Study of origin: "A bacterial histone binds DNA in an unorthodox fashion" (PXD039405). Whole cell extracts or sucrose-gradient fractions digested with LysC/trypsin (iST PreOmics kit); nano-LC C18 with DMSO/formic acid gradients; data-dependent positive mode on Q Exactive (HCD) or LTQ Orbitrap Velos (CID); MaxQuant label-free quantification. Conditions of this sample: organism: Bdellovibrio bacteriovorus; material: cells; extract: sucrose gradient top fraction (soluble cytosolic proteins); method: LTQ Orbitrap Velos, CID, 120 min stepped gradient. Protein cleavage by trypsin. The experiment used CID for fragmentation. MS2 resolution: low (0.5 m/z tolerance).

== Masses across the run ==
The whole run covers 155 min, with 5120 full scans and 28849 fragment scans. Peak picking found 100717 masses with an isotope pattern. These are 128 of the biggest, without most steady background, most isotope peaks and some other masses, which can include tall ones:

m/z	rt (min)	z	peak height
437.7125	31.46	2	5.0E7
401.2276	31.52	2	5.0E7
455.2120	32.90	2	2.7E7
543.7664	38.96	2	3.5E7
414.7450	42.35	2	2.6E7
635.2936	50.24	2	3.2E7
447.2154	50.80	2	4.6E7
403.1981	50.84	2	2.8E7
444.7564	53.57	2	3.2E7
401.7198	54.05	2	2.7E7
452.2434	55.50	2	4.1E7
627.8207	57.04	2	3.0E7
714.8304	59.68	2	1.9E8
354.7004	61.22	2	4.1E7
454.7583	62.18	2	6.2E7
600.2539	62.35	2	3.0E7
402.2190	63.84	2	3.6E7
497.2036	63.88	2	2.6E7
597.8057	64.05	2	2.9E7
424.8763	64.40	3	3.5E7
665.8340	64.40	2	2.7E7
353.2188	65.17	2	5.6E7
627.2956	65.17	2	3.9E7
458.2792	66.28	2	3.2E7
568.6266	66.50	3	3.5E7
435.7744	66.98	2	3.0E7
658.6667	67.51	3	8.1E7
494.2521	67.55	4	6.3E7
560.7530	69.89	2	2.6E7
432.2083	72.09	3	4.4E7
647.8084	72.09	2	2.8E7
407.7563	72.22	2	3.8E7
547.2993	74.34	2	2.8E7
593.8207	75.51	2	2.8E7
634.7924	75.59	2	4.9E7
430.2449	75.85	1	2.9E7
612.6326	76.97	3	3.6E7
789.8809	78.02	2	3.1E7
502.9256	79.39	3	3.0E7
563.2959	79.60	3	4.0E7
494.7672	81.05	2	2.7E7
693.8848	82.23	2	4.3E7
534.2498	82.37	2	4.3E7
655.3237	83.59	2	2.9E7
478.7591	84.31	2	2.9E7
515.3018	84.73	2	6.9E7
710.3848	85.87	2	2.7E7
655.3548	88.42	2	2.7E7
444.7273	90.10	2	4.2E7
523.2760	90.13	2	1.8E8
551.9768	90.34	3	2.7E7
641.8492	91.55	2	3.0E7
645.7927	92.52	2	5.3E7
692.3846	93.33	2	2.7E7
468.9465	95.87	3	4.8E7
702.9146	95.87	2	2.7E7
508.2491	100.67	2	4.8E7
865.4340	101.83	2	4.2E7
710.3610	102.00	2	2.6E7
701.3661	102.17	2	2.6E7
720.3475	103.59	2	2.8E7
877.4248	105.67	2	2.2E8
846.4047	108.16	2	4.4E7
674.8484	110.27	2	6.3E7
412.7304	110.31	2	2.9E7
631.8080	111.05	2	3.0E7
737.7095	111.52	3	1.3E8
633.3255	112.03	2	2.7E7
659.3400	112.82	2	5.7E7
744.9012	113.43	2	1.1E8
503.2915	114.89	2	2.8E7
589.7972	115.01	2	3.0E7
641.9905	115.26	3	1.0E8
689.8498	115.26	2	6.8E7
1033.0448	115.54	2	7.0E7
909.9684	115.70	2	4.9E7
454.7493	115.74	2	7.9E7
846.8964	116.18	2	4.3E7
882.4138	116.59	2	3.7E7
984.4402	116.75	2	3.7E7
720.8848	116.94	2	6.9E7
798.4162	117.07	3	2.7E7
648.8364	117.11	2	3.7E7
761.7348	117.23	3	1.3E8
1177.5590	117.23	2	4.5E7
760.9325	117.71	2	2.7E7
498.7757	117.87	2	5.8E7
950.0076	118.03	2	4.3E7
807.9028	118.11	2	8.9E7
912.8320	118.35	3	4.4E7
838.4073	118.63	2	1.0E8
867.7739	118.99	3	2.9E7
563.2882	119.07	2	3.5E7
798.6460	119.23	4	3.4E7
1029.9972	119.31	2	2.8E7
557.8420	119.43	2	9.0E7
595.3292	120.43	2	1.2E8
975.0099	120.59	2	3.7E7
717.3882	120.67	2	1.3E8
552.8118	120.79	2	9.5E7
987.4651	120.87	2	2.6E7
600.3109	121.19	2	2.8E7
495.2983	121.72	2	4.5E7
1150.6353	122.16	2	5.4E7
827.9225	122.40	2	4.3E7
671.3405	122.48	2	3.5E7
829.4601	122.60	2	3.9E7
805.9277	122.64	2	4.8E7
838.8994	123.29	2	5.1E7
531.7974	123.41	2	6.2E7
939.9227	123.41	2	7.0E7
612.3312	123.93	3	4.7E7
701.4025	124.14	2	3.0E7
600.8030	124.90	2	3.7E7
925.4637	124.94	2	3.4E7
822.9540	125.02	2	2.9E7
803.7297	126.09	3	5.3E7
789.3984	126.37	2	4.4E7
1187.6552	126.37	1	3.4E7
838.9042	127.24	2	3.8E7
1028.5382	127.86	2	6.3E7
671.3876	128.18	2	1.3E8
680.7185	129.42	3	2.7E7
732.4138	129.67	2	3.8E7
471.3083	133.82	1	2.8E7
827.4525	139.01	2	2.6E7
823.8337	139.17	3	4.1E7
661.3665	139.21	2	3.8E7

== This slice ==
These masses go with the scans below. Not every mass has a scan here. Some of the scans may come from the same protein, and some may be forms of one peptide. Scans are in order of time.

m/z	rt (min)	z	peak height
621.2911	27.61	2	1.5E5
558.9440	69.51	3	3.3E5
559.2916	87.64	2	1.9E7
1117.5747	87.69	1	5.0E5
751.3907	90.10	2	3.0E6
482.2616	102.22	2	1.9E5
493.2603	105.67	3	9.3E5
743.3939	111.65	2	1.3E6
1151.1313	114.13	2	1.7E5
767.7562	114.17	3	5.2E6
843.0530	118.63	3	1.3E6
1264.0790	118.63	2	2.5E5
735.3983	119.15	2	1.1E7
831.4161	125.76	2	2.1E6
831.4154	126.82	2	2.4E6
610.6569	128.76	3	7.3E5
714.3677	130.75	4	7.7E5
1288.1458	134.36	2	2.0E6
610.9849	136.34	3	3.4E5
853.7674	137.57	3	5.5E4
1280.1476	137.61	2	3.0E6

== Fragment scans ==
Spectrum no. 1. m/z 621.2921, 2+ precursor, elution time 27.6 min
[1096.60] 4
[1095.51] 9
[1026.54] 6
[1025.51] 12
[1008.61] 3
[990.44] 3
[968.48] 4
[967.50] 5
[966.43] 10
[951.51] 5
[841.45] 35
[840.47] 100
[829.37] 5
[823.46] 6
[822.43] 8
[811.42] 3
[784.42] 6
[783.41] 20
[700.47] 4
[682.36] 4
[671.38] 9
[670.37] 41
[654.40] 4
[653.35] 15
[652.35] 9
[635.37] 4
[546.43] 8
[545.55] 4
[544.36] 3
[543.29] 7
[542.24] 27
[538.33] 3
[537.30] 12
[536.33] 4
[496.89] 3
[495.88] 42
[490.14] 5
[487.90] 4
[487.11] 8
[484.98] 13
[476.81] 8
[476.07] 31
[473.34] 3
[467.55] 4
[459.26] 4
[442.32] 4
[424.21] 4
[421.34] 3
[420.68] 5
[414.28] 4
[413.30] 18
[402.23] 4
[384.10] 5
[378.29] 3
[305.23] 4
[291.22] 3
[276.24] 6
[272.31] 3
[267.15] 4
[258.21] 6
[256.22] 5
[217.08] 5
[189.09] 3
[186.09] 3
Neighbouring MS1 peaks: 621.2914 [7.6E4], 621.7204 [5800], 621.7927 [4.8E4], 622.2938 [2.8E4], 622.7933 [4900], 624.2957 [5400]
ID: DTGQGLQEHEK, 0.99
Ion assignments: 189.09 (a2); 217.08 (b2); 256.22 (b3-H2O); 258.21 (y2-H2O); 276.24 (y2); 384.10 (b4-H2O); 402.23 (b4); 413.30 (y3); 414.28 (y3+i); 459.26 (b5); 476.07 (y8-H2O^2); 484.98 (y8^2); 542.24 (y4); 543.29 (y4+i); 652.35 (y5-H2O); 653.35 (y5-NH3); 654.40 (y5-NH3+i); 670.37 (y5); 671.38 (y5+i); 682.36 (b7-H2O); 700.47 (b7); 783.41 (y6); 784.42 (y6+i); 811.42 (b8-H2O); 822.43 (y7-H2O); 829.37 (b8); 840.47 (y7); 841.45 (y7+i); 951.51 (y8-NH3); 966.43 (b9); 967.50 (b9+i); 1008.61 (y9-NH3); 1025.51 (y9); 1026.54 (y9+i); 1095.51 (b10); 1096.60 (b10+i)

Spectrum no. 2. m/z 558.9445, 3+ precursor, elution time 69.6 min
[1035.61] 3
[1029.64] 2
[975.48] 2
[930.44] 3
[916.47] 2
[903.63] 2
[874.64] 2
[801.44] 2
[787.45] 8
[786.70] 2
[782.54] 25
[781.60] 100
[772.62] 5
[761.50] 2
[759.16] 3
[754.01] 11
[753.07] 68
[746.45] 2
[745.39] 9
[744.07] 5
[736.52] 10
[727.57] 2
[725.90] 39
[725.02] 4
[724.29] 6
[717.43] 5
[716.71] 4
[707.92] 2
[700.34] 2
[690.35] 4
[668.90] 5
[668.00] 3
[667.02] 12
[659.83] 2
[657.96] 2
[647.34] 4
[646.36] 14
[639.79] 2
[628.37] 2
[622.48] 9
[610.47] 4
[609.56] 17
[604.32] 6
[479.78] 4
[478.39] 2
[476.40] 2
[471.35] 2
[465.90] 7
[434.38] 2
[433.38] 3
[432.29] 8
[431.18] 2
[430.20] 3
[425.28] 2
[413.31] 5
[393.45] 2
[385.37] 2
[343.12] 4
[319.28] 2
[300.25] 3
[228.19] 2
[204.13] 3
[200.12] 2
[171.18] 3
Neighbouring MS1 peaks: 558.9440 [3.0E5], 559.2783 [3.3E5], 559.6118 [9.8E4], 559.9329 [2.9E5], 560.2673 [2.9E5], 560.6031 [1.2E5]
ID: LGGDDGK[Carbamidomethyl]TEVVDIDGK, 0.70
Ion assignments: 171.18 (b2); 200.12 (a3); 204.13 (y2); 228.19 (b3); 343.12 (b4); 432.29 (y4); 433.38 (y4+i); 465.90 (b9^2); 609.56 (y11^2); 622.48 (b12^2); 628.37 (y6-H2O); 646.36 (y6); 647.34 (y6+i); 667.02 (y12^2); 700.34 (b7); 724.29 (y13^2); 736.52 (b14^2); 745.39 (y7); 746.45 (y7+i); 753.07 (y14^2); 781.60 (y15^2); 801.44 (b8); 930.44 (b9); 975.48 (y9)

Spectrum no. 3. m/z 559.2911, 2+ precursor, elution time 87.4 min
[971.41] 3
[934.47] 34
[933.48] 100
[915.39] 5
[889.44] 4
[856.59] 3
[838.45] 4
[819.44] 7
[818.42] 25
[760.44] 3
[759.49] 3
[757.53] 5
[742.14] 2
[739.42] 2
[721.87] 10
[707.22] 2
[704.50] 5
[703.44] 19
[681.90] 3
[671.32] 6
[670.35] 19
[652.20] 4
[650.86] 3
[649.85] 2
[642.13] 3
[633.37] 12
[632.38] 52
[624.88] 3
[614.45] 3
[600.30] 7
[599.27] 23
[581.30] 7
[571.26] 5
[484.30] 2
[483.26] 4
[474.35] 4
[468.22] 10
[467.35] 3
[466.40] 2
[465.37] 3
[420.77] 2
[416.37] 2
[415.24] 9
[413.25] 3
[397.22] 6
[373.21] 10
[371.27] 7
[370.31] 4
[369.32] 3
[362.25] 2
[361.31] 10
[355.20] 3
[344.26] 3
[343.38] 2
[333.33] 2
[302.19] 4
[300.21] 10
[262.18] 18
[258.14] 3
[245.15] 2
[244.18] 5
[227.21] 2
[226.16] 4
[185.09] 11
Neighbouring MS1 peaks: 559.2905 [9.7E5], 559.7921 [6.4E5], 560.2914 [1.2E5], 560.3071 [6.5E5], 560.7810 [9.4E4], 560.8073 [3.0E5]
ID: ALDDAIASVDK, 0.99
Ion assignments: 185.09 (b2); 244.18 (y2-H2O); 262.18 (y2); 300.21 (b3); 361.31 (y3); 362.25 (y3+i); 397.22 (b4-H2O); 415.24 (b4); 416.37 (b4+i); 468.22 (b5-H2O); 581.30 (b6-H2O); 599.27 (b6); 600.30 (b6+i); 614.45 (y6-H2O); 632.38 (y6); 633.37 (y6+i); 670.35 (b7); 671.32 (b7+i); 703.44 (y7); 704.50 (y7+i); 739.42 (b8-H2O); 757.53 (b8); 818.42 (y8); 819.44 (y8+i); 838.45 (b9-H2O); 856.59 (b9); 915.39 (y9-H2O); 933.48 (y9); 934.47 (y9+i); 971.41 (b10)

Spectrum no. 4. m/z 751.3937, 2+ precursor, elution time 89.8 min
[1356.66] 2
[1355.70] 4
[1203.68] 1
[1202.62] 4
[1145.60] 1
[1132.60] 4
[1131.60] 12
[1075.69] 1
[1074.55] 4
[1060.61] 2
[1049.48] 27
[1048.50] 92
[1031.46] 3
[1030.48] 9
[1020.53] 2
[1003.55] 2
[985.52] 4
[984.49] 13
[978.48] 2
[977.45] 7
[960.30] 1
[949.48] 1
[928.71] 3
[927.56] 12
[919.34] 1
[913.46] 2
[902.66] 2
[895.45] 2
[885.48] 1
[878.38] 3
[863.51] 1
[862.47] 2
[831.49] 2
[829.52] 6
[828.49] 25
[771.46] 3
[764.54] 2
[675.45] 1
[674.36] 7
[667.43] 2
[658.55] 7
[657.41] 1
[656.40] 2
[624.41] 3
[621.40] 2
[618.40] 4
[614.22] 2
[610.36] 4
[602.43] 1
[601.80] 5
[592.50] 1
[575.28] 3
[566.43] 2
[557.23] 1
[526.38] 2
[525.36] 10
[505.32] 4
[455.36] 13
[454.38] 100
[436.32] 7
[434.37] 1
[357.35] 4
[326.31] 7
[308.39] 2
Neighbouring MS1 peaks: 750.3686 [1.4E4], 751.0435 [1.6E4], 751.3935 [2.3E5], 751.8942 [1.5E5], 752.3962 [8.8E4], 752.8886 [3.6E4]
ID: GEIAGM[Oxidation]VGM[Oxidation]VAPPLK, 0.99
Ion assignments: 357.35 (y3); 436.32 (y4-H2O); 454.38 (y4); 455.36 (y4+i); 525.36 (y5); 526.38 (y5+i); 566.43 (y11^2); 575.28 (b6); 601.80 (y12^2); 624.41 (y6); 658.55 (y13^2); 674.36 (b7); 675.45 (b7+i); 771.46 (y7); 828.49 (y8); 829.52 (y8+i); 878.38 (b9); 927.56 (y9); 928.71 (y9+i); 977.45 (b10); 978.48 (b10+i); 1020.53 (a11); 1030.48 (b11-H2O); 1031.46 (b11-H2O+i); 1048.50 (b11); 1049.48 (b11+i); 1074.55 (y10); 1075.69 (y10+i); 1131.60 (y11); 1132.60 (y11+i); 1145.60 (b12); 1202.62 (y12); 1203.68 (y12+i); 1355.70 (b14); 1356.66 (b14+i)

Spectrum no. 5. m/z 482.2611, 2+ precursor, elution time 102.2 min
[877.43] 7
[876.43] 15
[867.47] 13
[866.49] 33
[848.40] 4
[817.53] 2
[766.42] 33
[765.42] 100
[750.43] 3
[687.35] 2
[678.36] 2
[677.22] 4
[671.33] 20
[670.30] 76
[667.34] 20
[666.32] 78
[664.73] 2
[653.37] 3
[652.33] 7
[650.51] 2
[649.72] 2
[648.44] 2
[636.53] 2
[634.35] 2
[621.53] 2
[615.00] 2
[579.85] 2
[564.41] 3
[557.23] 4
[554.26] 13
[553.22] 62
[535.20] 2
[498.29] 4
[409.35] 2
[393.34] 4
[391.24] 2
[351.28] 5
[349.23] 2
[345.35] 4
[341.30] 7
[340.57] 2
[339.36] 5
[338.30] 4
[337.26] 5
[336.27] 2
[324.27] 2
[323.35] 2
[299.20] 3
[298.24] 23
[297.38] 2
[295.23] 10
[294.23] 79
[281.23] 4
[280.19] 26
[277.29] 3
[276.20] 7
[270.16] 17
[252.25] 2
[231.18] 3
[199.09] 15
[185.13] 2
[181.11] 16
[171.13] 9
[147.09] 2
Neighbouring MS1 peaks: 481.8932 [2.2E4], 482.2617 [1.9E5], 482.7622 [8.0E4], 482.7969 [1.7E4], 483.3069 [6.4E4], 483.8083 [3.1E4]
ID: PTVISGDFK, 0.99
Ion assignments: 147.09 (y1); 171.13 (a2); 181.11 (b2-H2O); 199.09 (b2); 270.16 (a3); 276.20 (y2-H2O); 280.19 (b3-H2O); 294.23 (y2); 298.24 (b3); 393.34 (b4-H2O); 498.29 (b5); 553.22 (y5); 554.26 (y5+i); 652.33 (b7-H2O); 653.37 (b7-H2O+i); 666.32 (y6); 667.34 (y6+i); 670.30 (b7); 671.33 (b7+i); 765.42 (y7); 766.42 (y7+i); 817.53 (b8); 848.40 (y8-H2O); 866.49 (y8); 867.47 (y8+i)

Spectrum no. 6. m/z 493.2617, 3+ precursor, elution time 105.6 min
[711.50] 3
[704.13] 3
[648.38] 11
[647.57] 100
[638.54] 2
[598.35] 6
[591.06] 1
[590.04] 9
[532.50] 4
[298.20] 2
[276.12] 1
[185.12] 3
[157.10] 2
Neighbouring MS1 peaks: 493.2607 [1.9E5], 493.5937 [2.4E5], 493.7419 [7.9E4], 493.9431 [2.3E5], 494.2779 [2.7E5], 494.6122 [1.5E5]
ID: ALDDAIASVDK[Carbamidomethyl]FR, 0.30
Ion assignments: 185.12 (b2); 532.50 (y9^2); 590.04 (y10^2); 638.54 (y11-H2O^2); 647.57 (y11^2); 704.13 (y12^2)

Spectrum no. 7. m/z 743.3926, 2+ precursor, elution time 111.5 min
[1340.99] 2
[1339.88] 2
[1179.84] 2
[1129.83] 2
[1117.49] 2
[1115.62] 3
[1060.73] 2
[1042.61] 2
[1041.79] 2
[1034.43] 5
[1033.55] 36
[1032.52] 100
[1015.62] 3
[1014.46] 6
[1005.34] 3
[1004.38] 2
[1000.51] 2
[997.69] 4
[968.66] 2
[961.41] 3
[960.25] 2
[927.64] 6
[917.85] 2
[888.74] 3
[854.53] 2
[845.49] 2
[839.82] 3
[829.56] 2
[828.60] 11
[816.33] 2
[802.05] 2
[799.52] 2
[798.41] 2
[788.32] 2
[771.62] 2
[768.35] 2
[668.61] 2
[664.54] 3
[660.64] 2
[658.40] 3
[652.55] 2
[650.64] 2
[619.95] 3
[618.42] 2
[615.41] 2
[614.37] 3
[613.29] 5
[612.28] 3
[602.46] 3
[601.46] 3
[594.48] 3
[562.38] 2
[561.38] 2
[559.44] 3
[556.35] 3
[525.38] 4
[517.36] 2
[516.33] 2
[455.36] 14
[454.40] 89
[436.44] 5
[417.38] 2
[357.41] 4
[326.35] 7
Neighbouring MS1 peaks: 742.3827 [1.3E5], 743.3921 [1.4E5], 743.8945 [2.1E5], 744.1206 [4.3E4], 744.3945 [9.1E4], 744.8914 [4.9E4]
Against scan 4, the neutral mass is about 16.00 Da lighter. The peaks in common include scan 4's y3, y4, y5, y7, y8 and y9. Shifted by that mass: that scan's b6 to 559.44, b7 to 658.40, b10 to 961.41, b11 to 1032.52, y11 to 1115.62.
ID: GEIAGMVGM[Oxidation]VAPPLK, 0.99
Ion assignments: 357.41 (y3); 436.44 (y4-H2O); 454.40 (y4); 455.36 (y4+i); 525.38 (y5); 559.44 (b6); 658.40 (b7); 771.62 (y7); 828.60 (y8); 829.56 (y8+i); 927.64 (y9); 961.41 (b10); 1014.46 (b11-H2O); 1015.62 (b11-H2O+i); 1032.52 (b11); 1033.55 (b11+i); 1115.62 (y11)

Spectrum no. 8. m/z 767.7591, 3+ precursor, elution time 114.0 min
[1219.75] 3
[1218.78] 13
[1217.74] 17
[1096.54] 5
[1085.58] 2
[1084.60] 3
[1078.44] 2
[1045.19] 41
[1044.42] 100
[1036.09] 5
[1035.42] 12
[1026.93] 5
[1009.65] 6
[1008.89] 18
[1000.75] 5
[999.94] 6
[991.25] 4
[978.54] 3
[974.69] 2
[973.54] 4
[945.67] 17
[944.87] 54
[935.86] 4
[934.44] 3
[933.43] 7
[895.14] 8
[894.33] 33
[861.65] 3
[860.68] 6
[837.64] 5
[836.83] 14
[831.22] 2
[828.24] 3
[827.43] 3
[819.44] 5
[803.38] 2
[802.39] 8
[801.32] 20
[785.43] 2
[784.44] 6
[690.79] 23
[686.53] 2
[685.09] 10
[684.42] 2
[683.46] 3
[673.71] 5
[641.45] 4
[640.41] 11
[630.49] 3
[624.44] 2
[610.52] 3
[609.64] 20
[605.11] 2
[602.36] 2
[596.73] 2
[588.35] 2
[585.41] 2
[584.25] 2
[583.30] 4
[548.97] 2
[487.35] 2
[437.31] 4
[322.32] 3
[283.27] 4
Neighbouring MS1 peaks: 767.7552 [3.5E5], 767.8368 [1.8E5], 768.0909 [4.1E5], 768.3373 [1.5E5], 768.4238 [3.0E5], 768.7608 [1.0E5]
ID: TIAQTDATPGKPFIEPQFVLK, 0.99
Ion assignments: 609.64 (y10^2); 673.71 (y11^2); 683.46 (b7-H2O); 690.79 (y19-H2O^3 or y19-NH3^3); 784.44 (b8-H2O); 801.32 (y14^2); 836.83 (y15^2); 860.68 (y7); 861.65 (y7+i); 894.33 (y16^2); 944.87 (y17^2); 973.54 (y8); 974.69 (y8+i); 1008.89 (y18^2); 1035.42 (y19-H2O^2 or y19-NH3^2); 1044.42 (y19^2); 1084.60 (b11); 1085.58 (b11+i); 1217.74 (y10); 1218.78 (y10+i)

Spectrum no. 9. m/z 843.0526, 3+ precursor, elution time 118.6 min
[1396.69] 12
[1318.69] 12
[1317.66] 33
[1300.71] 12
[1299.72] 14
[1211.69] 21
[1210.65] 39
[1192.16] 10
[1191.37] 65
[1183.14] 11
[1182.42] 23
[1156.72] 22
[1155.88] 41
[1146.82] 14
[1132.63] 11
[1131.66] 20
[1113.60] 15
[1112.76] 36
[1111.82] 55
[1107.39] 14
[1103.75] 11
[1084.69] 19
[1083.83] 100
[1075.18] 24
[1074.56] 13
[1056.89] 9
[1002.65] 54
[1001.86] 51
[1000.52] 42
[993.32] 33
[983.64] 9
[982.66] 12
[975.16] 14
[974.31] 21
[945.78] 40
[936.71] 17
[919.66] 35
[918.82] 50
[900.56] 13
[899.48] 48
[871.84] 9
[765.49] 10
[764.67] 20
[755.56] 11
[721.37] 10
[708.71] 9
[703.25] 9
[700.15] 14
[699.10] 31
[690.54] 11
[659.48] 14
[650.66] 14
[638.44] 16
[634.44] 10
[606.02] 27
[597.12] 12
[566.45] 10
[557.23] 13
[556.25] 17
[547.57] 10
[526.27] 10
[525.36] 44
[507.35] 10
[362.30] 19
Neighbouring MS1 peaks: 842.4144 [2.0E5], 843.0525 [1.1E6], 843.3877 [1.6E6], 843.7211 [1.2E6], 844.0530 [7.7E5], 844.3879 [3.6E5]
ID: HTSINGEVSDAVGEMTNM[Oxidation]IYGSAK, 0.99
Ion assignments: 362.30 (y4); 507.35 (y5-H2O); 525.36 (y5); 526.27 (y5+i); 556.25 (b11^2); 566.45 (y10^2); 606.02 (b12^2); 634.44 (b13^2); 638.44 (y6); 659.48 (y12^2); 699.10 (b14^2); 721.37 (b7-H2O); 755.56 (b15-H2O^2); 764.67 (b15^2); 871.84 (b17^2); 899.48 (y8); 900.56 (y8+i); 936.71 (b18-H2O^2); 945.78 (b18^2); 1000.52 (y9); 1001.86 (b19^2); 1074.56 (b20-H2O^2); 1083.83 (b20^2); 1131.66 (y10); 1132.63 (y10+i); 1155.88 (b22^2); 1191.37 (b23^2); 1210.65 (b12); 1211.69 (b12+i); 1317.66 (y12); 1318.69 (y12+i); 1396.69 (b14)

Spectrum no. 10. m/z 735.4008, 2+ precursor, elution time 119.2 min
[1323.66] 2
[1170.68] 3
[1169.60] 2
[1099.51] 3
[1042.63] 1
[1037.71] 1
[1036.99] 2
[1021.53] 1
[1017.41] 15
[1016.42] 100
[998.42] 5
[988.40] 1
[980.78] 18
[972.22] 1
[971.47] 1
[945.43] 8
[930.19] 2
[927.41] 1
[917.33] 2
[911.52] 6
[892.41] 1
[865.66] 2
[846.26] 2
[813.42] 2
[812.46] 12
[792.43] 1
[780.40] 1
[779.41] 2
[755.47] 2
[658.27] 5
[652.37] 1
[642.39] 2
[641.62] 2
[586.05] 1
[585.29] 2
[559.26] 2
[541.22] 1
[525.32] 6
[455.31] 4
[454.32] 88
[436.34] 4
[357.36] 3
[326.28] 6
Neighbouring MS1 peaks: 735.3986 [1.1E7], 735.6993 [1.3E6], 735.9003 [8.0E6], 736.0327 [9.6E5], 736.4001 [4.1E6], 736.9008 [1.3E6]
Against scan 7, this peptide measures about 15.98 Da lighter. Shared peaks include scan 7's b6, b7, y3, y4 and y5. Moved by the same mass: that scan's b10 to 945.43, b11 to 1016.42, y8 to 812.46, y9 to 911.52, y11 to 1099.51.
ID: GEIAGMVGMVAPPLK, 0.99
Ion assignments: 357.36 (y3); 436.34 (y4-H2O); 454.32 (y4); 455.31 (y4+i); 525.32 (y5); 559.26 (b6); 658.27 (b7); 812.46 (y8); 813.42 (y8+i); 911.52 (y9); 927.41 (b10-H2O); 945.43 (b10); 998.42 (b11-H2O); 1016.42 (b11); 1017.41 (b11+i); 1099.51 (y11); 1170.68 (y12); 1323.66 (b14)

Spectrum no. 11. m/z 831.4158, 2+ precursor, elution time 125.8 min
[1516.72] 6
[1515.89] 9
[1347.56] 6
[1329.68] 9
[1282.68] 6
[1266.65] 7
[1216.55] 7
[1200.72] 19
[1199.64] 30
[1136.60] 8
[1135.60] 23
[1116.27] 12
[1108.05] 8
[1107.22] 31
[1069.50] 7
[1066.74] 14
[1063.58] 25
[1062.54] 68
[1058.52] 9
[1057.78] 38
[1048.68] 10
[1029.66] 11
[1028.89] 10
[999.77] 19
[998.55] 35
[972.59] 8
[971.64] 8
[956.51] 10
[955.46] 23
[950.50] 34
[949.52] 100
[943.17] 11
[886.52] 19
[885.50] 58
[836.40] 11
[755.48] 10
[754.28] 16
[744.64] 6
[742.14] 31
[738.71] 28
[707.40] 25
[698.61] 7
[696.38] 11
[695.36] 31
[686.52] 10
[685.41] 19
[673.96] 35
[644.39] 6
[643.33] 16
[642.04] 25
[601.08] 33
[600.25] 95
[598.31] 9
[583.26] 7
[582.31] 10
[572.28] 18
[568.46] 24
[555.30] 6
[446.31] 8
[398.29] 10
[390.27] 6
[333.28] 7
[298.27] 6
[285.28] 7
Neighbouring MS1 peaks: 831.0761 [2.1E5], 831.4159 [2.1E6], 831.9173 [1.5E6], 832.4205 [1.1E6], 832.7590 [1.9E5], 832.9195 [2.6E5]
ID: DSIFHILENM[Oxidation]LGEK, 0.99
Ion assignments: 298.27 (b3-H2O); 333.28 (y3); 446.31 (y4); 572.28 (a5); 582.31 (b5-H2O); 600.25 (b5); 601.08 (b5+i); 673.96 (y11^2); 685.41 (a6); 695.36 (b6-H2O); 696.38 (b6-H2O+i); 707.40 (y6); 836.40 (y7); 949.52 (y8); 950.50 (y8+i); 955.46 (b8); 956.51 (b8+i); 1062.54 (y9); 1063.58 (y9+i); 1069.50 (b9); 1199.64 (y10); 1200.72 (y10+i); 1216.55 (b10); 1329.68 (b11)

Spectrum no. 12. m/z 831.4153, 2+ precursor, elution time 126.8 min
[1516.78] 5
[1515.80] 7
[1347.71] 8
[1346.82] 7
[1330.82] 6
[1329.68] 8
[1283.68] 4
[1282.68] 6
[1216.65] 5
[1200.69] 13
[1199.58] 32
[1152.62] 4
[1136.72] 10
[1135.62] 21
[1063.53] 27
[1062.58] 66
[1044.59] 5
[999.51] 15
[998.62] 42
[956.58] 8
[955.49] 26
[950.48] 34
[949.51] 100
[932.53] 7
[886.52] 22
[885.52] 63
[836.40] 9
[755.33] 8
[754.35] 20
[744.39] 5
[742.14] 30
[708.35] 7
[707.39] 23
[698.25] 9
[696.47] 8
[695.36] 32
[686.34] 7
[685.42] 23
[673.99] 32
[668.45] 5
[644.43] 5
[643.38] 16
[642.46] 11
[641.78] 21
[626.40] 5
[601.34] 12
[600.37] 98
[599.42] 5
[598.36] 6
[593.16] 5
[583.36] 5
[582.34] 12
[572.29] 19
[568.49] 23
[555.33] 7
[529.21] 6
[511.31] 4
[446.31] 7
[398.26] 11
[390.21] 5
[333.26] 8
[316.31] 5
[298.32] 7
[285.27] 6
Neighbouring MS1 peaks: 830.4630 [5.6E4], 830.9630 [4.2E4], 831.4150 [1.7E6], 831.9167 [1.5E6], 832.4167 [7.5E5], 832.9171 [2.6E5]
The same precursor as scan 11. Recurring here: that scan's y3, y4, y6, y7, y8, y9, y10 and y11^2.
ID: DSIFHILENM[Oxidation]LGEK, 0.99
Ion assignments: 333.26 (y3); 446.31 (y4); 572.29 (a5); 582.34 (b5-H2O); 583.36 (b5-H2O+i); 600.37 (b5 or y10^2); 673.99 (y11^2); 685.42 (a6); 695.36 (b6-H2O); 696.47 (b6-H2O+i); 707.39 (y6); 708.35 (y6+i); 836.40 (y7); 932.53 (y8-NH3); 949.51 (y8); 950.48 (y8+i); 955.49 (b8); 956.58 (b8+i); 1044.59 (y9-H2O); 1062.58 (y9); 1063.53 (y9+i); 1199.58 (y10); 1200.69 (y10+i); 1216.65 (b10); 1329.68 (b11); 1330.82 (b11+i); 1346.82 (y11); 1515.80 (b13); 1516.78 (b13+i)

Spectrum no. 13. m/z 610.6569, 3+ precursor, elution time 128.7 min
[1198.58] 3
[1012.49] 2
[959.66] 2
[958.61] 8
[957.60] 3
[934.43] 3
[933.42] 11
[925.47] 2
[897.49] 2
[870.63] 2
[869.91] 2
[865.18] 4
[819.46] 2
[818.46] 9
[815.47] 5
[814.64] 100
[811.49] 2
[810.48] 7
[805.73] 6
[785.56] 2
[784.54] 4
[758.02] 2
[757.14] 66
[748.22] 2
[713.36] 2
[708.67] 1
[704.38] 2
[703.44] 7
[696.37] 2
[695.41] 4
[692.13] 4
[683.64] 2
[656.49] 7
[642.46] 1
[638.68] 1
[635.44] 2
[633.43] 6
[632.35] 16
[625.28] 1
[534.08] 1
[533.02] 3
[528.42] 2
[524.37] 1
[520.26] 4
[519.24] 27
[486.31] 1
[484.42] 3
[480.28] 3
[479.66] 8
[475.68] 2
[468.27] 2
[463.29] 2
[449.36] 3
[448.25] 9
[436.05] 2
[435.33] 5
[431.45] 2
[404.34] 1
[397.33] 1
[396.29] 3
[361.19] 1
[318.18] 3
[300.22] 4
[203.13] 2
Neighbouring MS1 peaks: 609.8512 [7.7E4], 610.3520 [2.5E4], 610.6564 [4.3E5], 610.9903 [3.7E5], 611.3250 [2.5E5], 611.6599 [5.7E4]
Against scan 3, the neutral mass is about 712.38 Da heavier. Recurring here: that scan's y6, y7, y8 and y9. Shifted by that mass: that scan's b2 to 897.49 (b8 here), b3 to 1012.49 (b9 here).
ID: TTDPLK[Carbamidomethyl]ALDDAIASVDK, 0.90
Ion assignments: 203.13 (b2); 318.18 (b3); 448.25 (y4); 519.24 (y5); 520.26 (y5+i); 632.35 (y6); 633.43 (y6+i); 656.49 (b12^2); 695.41 (b6-H2O); 703.44 (y7); 704.38 (y7+i); 757.14 (y14^2); 784.54 (b7); 785.56 (b7+i); 814.64 (y15^2); 818.46 (y8); 819.46 (y8+i); 865.18 (y16^2); 897.49 (b8); 933.42 (y9); 934.43 (y9+i); 1012.49 (b9); 1198.58 (b11)

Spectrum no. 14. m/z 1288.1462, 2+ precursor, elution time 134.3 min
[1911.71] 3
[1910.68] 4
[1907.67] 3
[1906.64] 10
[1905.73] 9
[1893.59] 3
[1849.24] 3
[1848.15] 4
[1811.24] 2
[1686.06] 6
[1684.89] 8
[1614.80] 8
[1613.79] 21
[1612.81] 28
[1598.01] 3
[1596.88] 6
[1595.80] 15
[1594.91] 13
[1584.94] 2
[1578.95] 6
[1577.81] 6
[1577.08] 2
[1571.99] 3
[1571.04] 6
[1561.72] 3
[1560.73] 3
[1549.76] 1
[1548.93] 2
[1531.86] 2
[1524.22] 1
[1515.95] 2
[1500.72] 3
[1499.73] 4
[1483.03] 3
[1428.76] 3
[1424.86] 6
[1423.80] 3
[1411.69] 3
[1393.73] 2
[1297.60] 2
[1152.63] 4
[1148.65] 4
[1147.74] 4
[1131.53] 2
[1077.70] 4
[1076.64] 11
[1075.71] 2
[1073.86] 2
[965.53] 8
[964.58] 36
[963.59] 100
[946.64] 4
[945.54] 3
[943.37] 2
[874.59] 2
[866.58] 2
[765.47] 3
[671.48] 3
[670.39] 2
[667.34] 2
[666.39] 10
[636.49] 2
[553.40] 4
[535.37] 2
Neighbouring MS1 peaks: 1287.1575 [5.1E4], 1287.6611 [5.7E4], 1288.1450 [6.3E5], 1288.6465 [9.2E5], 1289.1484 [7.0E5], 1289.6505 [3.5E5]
Against scan 5, the neutral mass is about 1611.77 Da heavier. The peaks in common include that scan's y5, y6, y7 and y8.
ID: TTLNQLGYNFEM[Oxidation]AIPTVISGDFK, 0.99
Ion assignments: 553.40 (y5); 666.39 (y6); 667.34 (y6+i); 671.48 (b6); 765.47 (y7); 866.58 (y8); 874.59 (b8-NH3); 945.54 (y9-H2O); 946.64 (y9-NH3); 963.59 (y9); 964.58 (y9+i); 1076.64 (y10); 1077.70 (y10+i); 1147.74 (y11); 1152.63 (b10); 1411.69 (b12-NH3); 1423.80 (y13); 1428.76 (b12); 1499.73 (b13); 1500.72 (b13+i); 1594.91 (b14-H2O); 1595.80 (b14-NH3); 1596.88 (b14-NH3+i); 1612.81 (b14); 1613.79 (b14+i); 1684.89 (y15); 1686.06 (y15+i)

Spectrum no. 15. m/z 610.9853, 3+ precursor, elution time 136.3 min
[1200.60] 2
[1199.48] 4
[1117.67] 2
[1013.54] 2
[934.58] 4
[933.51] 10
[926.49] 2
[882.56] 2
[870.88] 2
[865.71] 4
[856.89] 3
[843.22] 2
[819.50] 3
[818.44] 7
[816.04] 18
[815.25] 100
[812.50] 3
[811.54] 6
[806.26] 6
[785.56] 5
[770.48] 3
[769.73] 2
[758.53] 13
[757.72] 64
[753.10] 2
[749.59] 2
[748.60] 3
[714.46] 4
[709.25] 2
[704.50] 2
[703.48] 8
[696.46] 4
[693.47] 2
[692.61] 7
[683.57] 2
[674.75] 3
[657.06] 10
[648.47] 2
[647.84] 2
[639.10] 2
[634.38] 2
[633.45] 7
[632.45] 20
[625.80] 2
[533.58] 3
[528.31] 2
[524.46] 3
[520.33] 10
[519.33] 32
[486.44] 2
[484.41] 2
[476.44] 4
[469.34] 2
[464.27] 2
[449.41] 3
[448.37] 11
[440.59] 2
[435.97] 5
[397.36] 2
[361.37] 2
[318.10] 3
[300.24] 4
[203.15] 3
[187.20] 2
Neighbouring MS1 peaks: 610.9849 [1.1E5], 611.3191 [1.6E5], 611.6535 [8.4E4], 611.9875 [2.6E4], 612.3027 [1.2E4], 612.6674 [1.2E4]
Compared with scan 13, the neutral mass is about 0.99 Da heavier. The peaks in common include that scan's b2, b3, y4, y5, y6, y7, y8 and y9.
ID: TTDPLK[Carboxymethyl]ALDDAIASVDK, 0.75
Ion assignments: 203.15 (b2); 300.24 (b3-H2O); 318.10 (b3); 361.37 (y3); 448.37 (y4); 449.41 (y4+i); 519.33 (y5); 520.33 (y5+i); 528.31 (b5); 632.45 (y6); 633.45 (y6+i); 657.06 (b12^2); 692.61 (b13^2); 696.46 (b6-H2O); 703.48 (y7); 704.50 (y7+i); 714.46 (b6); 757.72 (y14^2); 815.25 (y15^2); 818.44 (y8); 819.50 (y8+i); 843.22 (b16^2); 865.71 (y16^2); 933.51 (y9); 934.58 (y9+i); 1013.54 (b9); 1117.67 (y11)

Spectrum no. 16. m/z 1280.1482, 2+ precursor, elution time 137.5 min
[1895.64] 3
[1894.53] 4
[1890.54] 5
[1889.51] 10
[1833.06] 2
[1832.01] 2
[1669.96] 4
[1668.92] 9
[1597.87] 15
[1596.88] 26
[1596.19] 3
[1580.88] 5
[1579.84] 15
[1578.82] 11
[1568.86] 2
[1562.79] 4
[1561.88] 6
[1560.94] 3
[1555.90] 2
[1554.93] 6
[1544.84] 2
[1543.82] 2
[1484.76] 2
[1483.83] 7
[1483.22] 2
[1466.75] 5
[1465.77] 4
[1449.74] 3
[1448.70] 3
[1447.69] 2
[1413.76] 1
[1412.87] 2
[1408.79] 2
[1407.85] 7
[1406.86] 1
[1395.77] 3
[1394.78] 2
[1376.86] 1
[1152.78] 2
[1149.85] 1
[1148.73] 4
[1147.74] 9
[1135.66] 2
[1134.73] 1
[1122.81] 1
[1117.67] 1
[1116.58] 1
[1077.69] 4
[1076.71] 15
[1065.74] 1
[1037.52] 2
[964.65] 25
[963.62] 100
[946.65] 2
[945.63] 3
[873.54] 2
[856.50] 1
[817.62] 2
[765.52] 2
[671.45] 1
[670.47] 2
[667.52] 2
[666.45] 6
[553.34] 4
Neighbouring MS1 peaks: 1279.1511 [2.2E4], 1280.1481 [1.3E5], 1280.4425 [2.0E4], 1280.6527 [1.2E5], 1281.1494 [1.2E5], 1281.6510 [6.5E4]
Compared with scan 14, the neutral mass is about 16.00 Da lighter. The peaks in common include that scan's y5, y6, y7, y9, y10 and y11. Shifted by that mass: that scan's b12 to 1412.87, b13 to 1483.83, b14 to 1596.88, y13 to 1407.85, y15 to 1668.92.
ID: TTLNQLGYNFEMAIPTVISGDFK, 0.99
Ion assignments: 553.34 (y5); 666.45 (y6); 667.52 (y6+i); 765.52 (y7); 873.54 (b8-H2O); 945.63 (y9-H2O); 963.62 (y9); 964.65 (y9+i); 1076.71 (y10); 1077.69 (y10+i); 1135.66 (b10-NH3); 1147.74 (y11); 1148.73 (y11+i); 1394.78 (b12-H2O); 1395.77 (b12-NH3); 1407.85 (y13); 1408.79 (y13+i); 1412.87 (b12); 1413.76 (b12+i); 1465.77 (b13-H2O); 1466.75 (b13-NH3); 1483.83 (b13); 1484.76 (b13+i); 1554.93 (y14); 1555.90 (y14+i); 1578.82 (b14-H2O); 1579.84 (b14-NH3); 1580.88 (b14-NH3+i); 1596.88 (b14); 1597.87 (b14+i); 1668.92 (y15); 1669.96 (y15+i)

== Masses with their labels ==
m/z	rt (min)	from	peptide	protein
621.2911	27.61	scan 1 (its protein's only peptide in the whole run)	DTGQGLQEHEK	Sensory/regulatory protein RpfC (Q6MHL3) (rests on one peptide)
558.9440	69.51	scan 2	LGGDDGK[Carbamidomethyl]TEVVDIDGK (uncertain)	fliC, if the peptide is right
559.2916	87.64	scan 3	ALDDAIASVDK	fliC
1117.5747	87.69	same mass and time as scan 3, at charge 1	ALDDAIASVDK	fliC
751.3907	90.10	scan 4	GEIAGM[Oxidation]VGM[Oxidation]VAPPLK	cheX
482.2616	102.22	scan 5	PTVISGDFK	cheX
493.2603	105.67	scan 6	ALDDAIASVDK[Carbamidomethyl]FR (only a guess)	fliC, if the peptide is right
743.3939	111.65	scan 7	GEIAGMVGM[Oxidation]VAPPLK	cheX
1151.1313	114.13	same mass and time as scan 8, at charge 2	TIAQTDATPGKPFIEPQFVLK	cheX
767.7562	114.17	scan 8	TIAQTDATPGKPFIEPQFVLK	cheX
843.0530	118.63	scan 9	HTSINGEVSDAVGEMTNM[Oxidation]IYGSAK	cheX
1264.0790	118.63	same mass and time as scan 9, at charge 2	HTSINGEVSDAVGEMTNM[Oxidation]IYGSAK	cheX
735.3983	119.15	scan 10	GEIAGMVGMVAPPLK	cheX
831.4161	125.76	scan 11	DSIFHILENM[Oxidation]LGEK	cheX
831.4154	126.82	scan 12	DSIFHILENM[Oxidation]LGEK	cheX
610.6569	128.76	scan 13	TTDPLK[Carbamidomethyl]ALDDAIASVDK	fliC
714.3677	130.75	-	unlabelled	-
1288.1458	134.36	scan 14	TTLNQLGYNFEM[Oxidation]AIPTVISGDFK	cheX
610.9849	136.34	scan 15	TTDPLK[Carboxymethyl]ALDDAIASVDK (uncertain)	fliC, if the peptide is right
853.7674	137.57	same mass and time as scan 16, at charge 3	TTLNQLGYNFEMAIPTVISGDFK	cheX
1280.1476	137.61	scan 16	TTLNQLGYNFEMAIPTVISGDFK	cheX

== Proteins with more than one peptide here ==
- Scans 3 and 13: 2 peptides of Flagellin (fliC, P04949, Escherichia coli). These scans cover residues 407-423 of its 498 residues. Scans 2, 6 and 15 may belong here too.
- Scans 4, 5, 7, 8, 9, 10, 11, 12, 14 and 16: 6 peptides of Putative chemotaxis protein CheX (cheX, Q6MM24). These scans cover residues 31-66 and 76-136 of its 166 residues.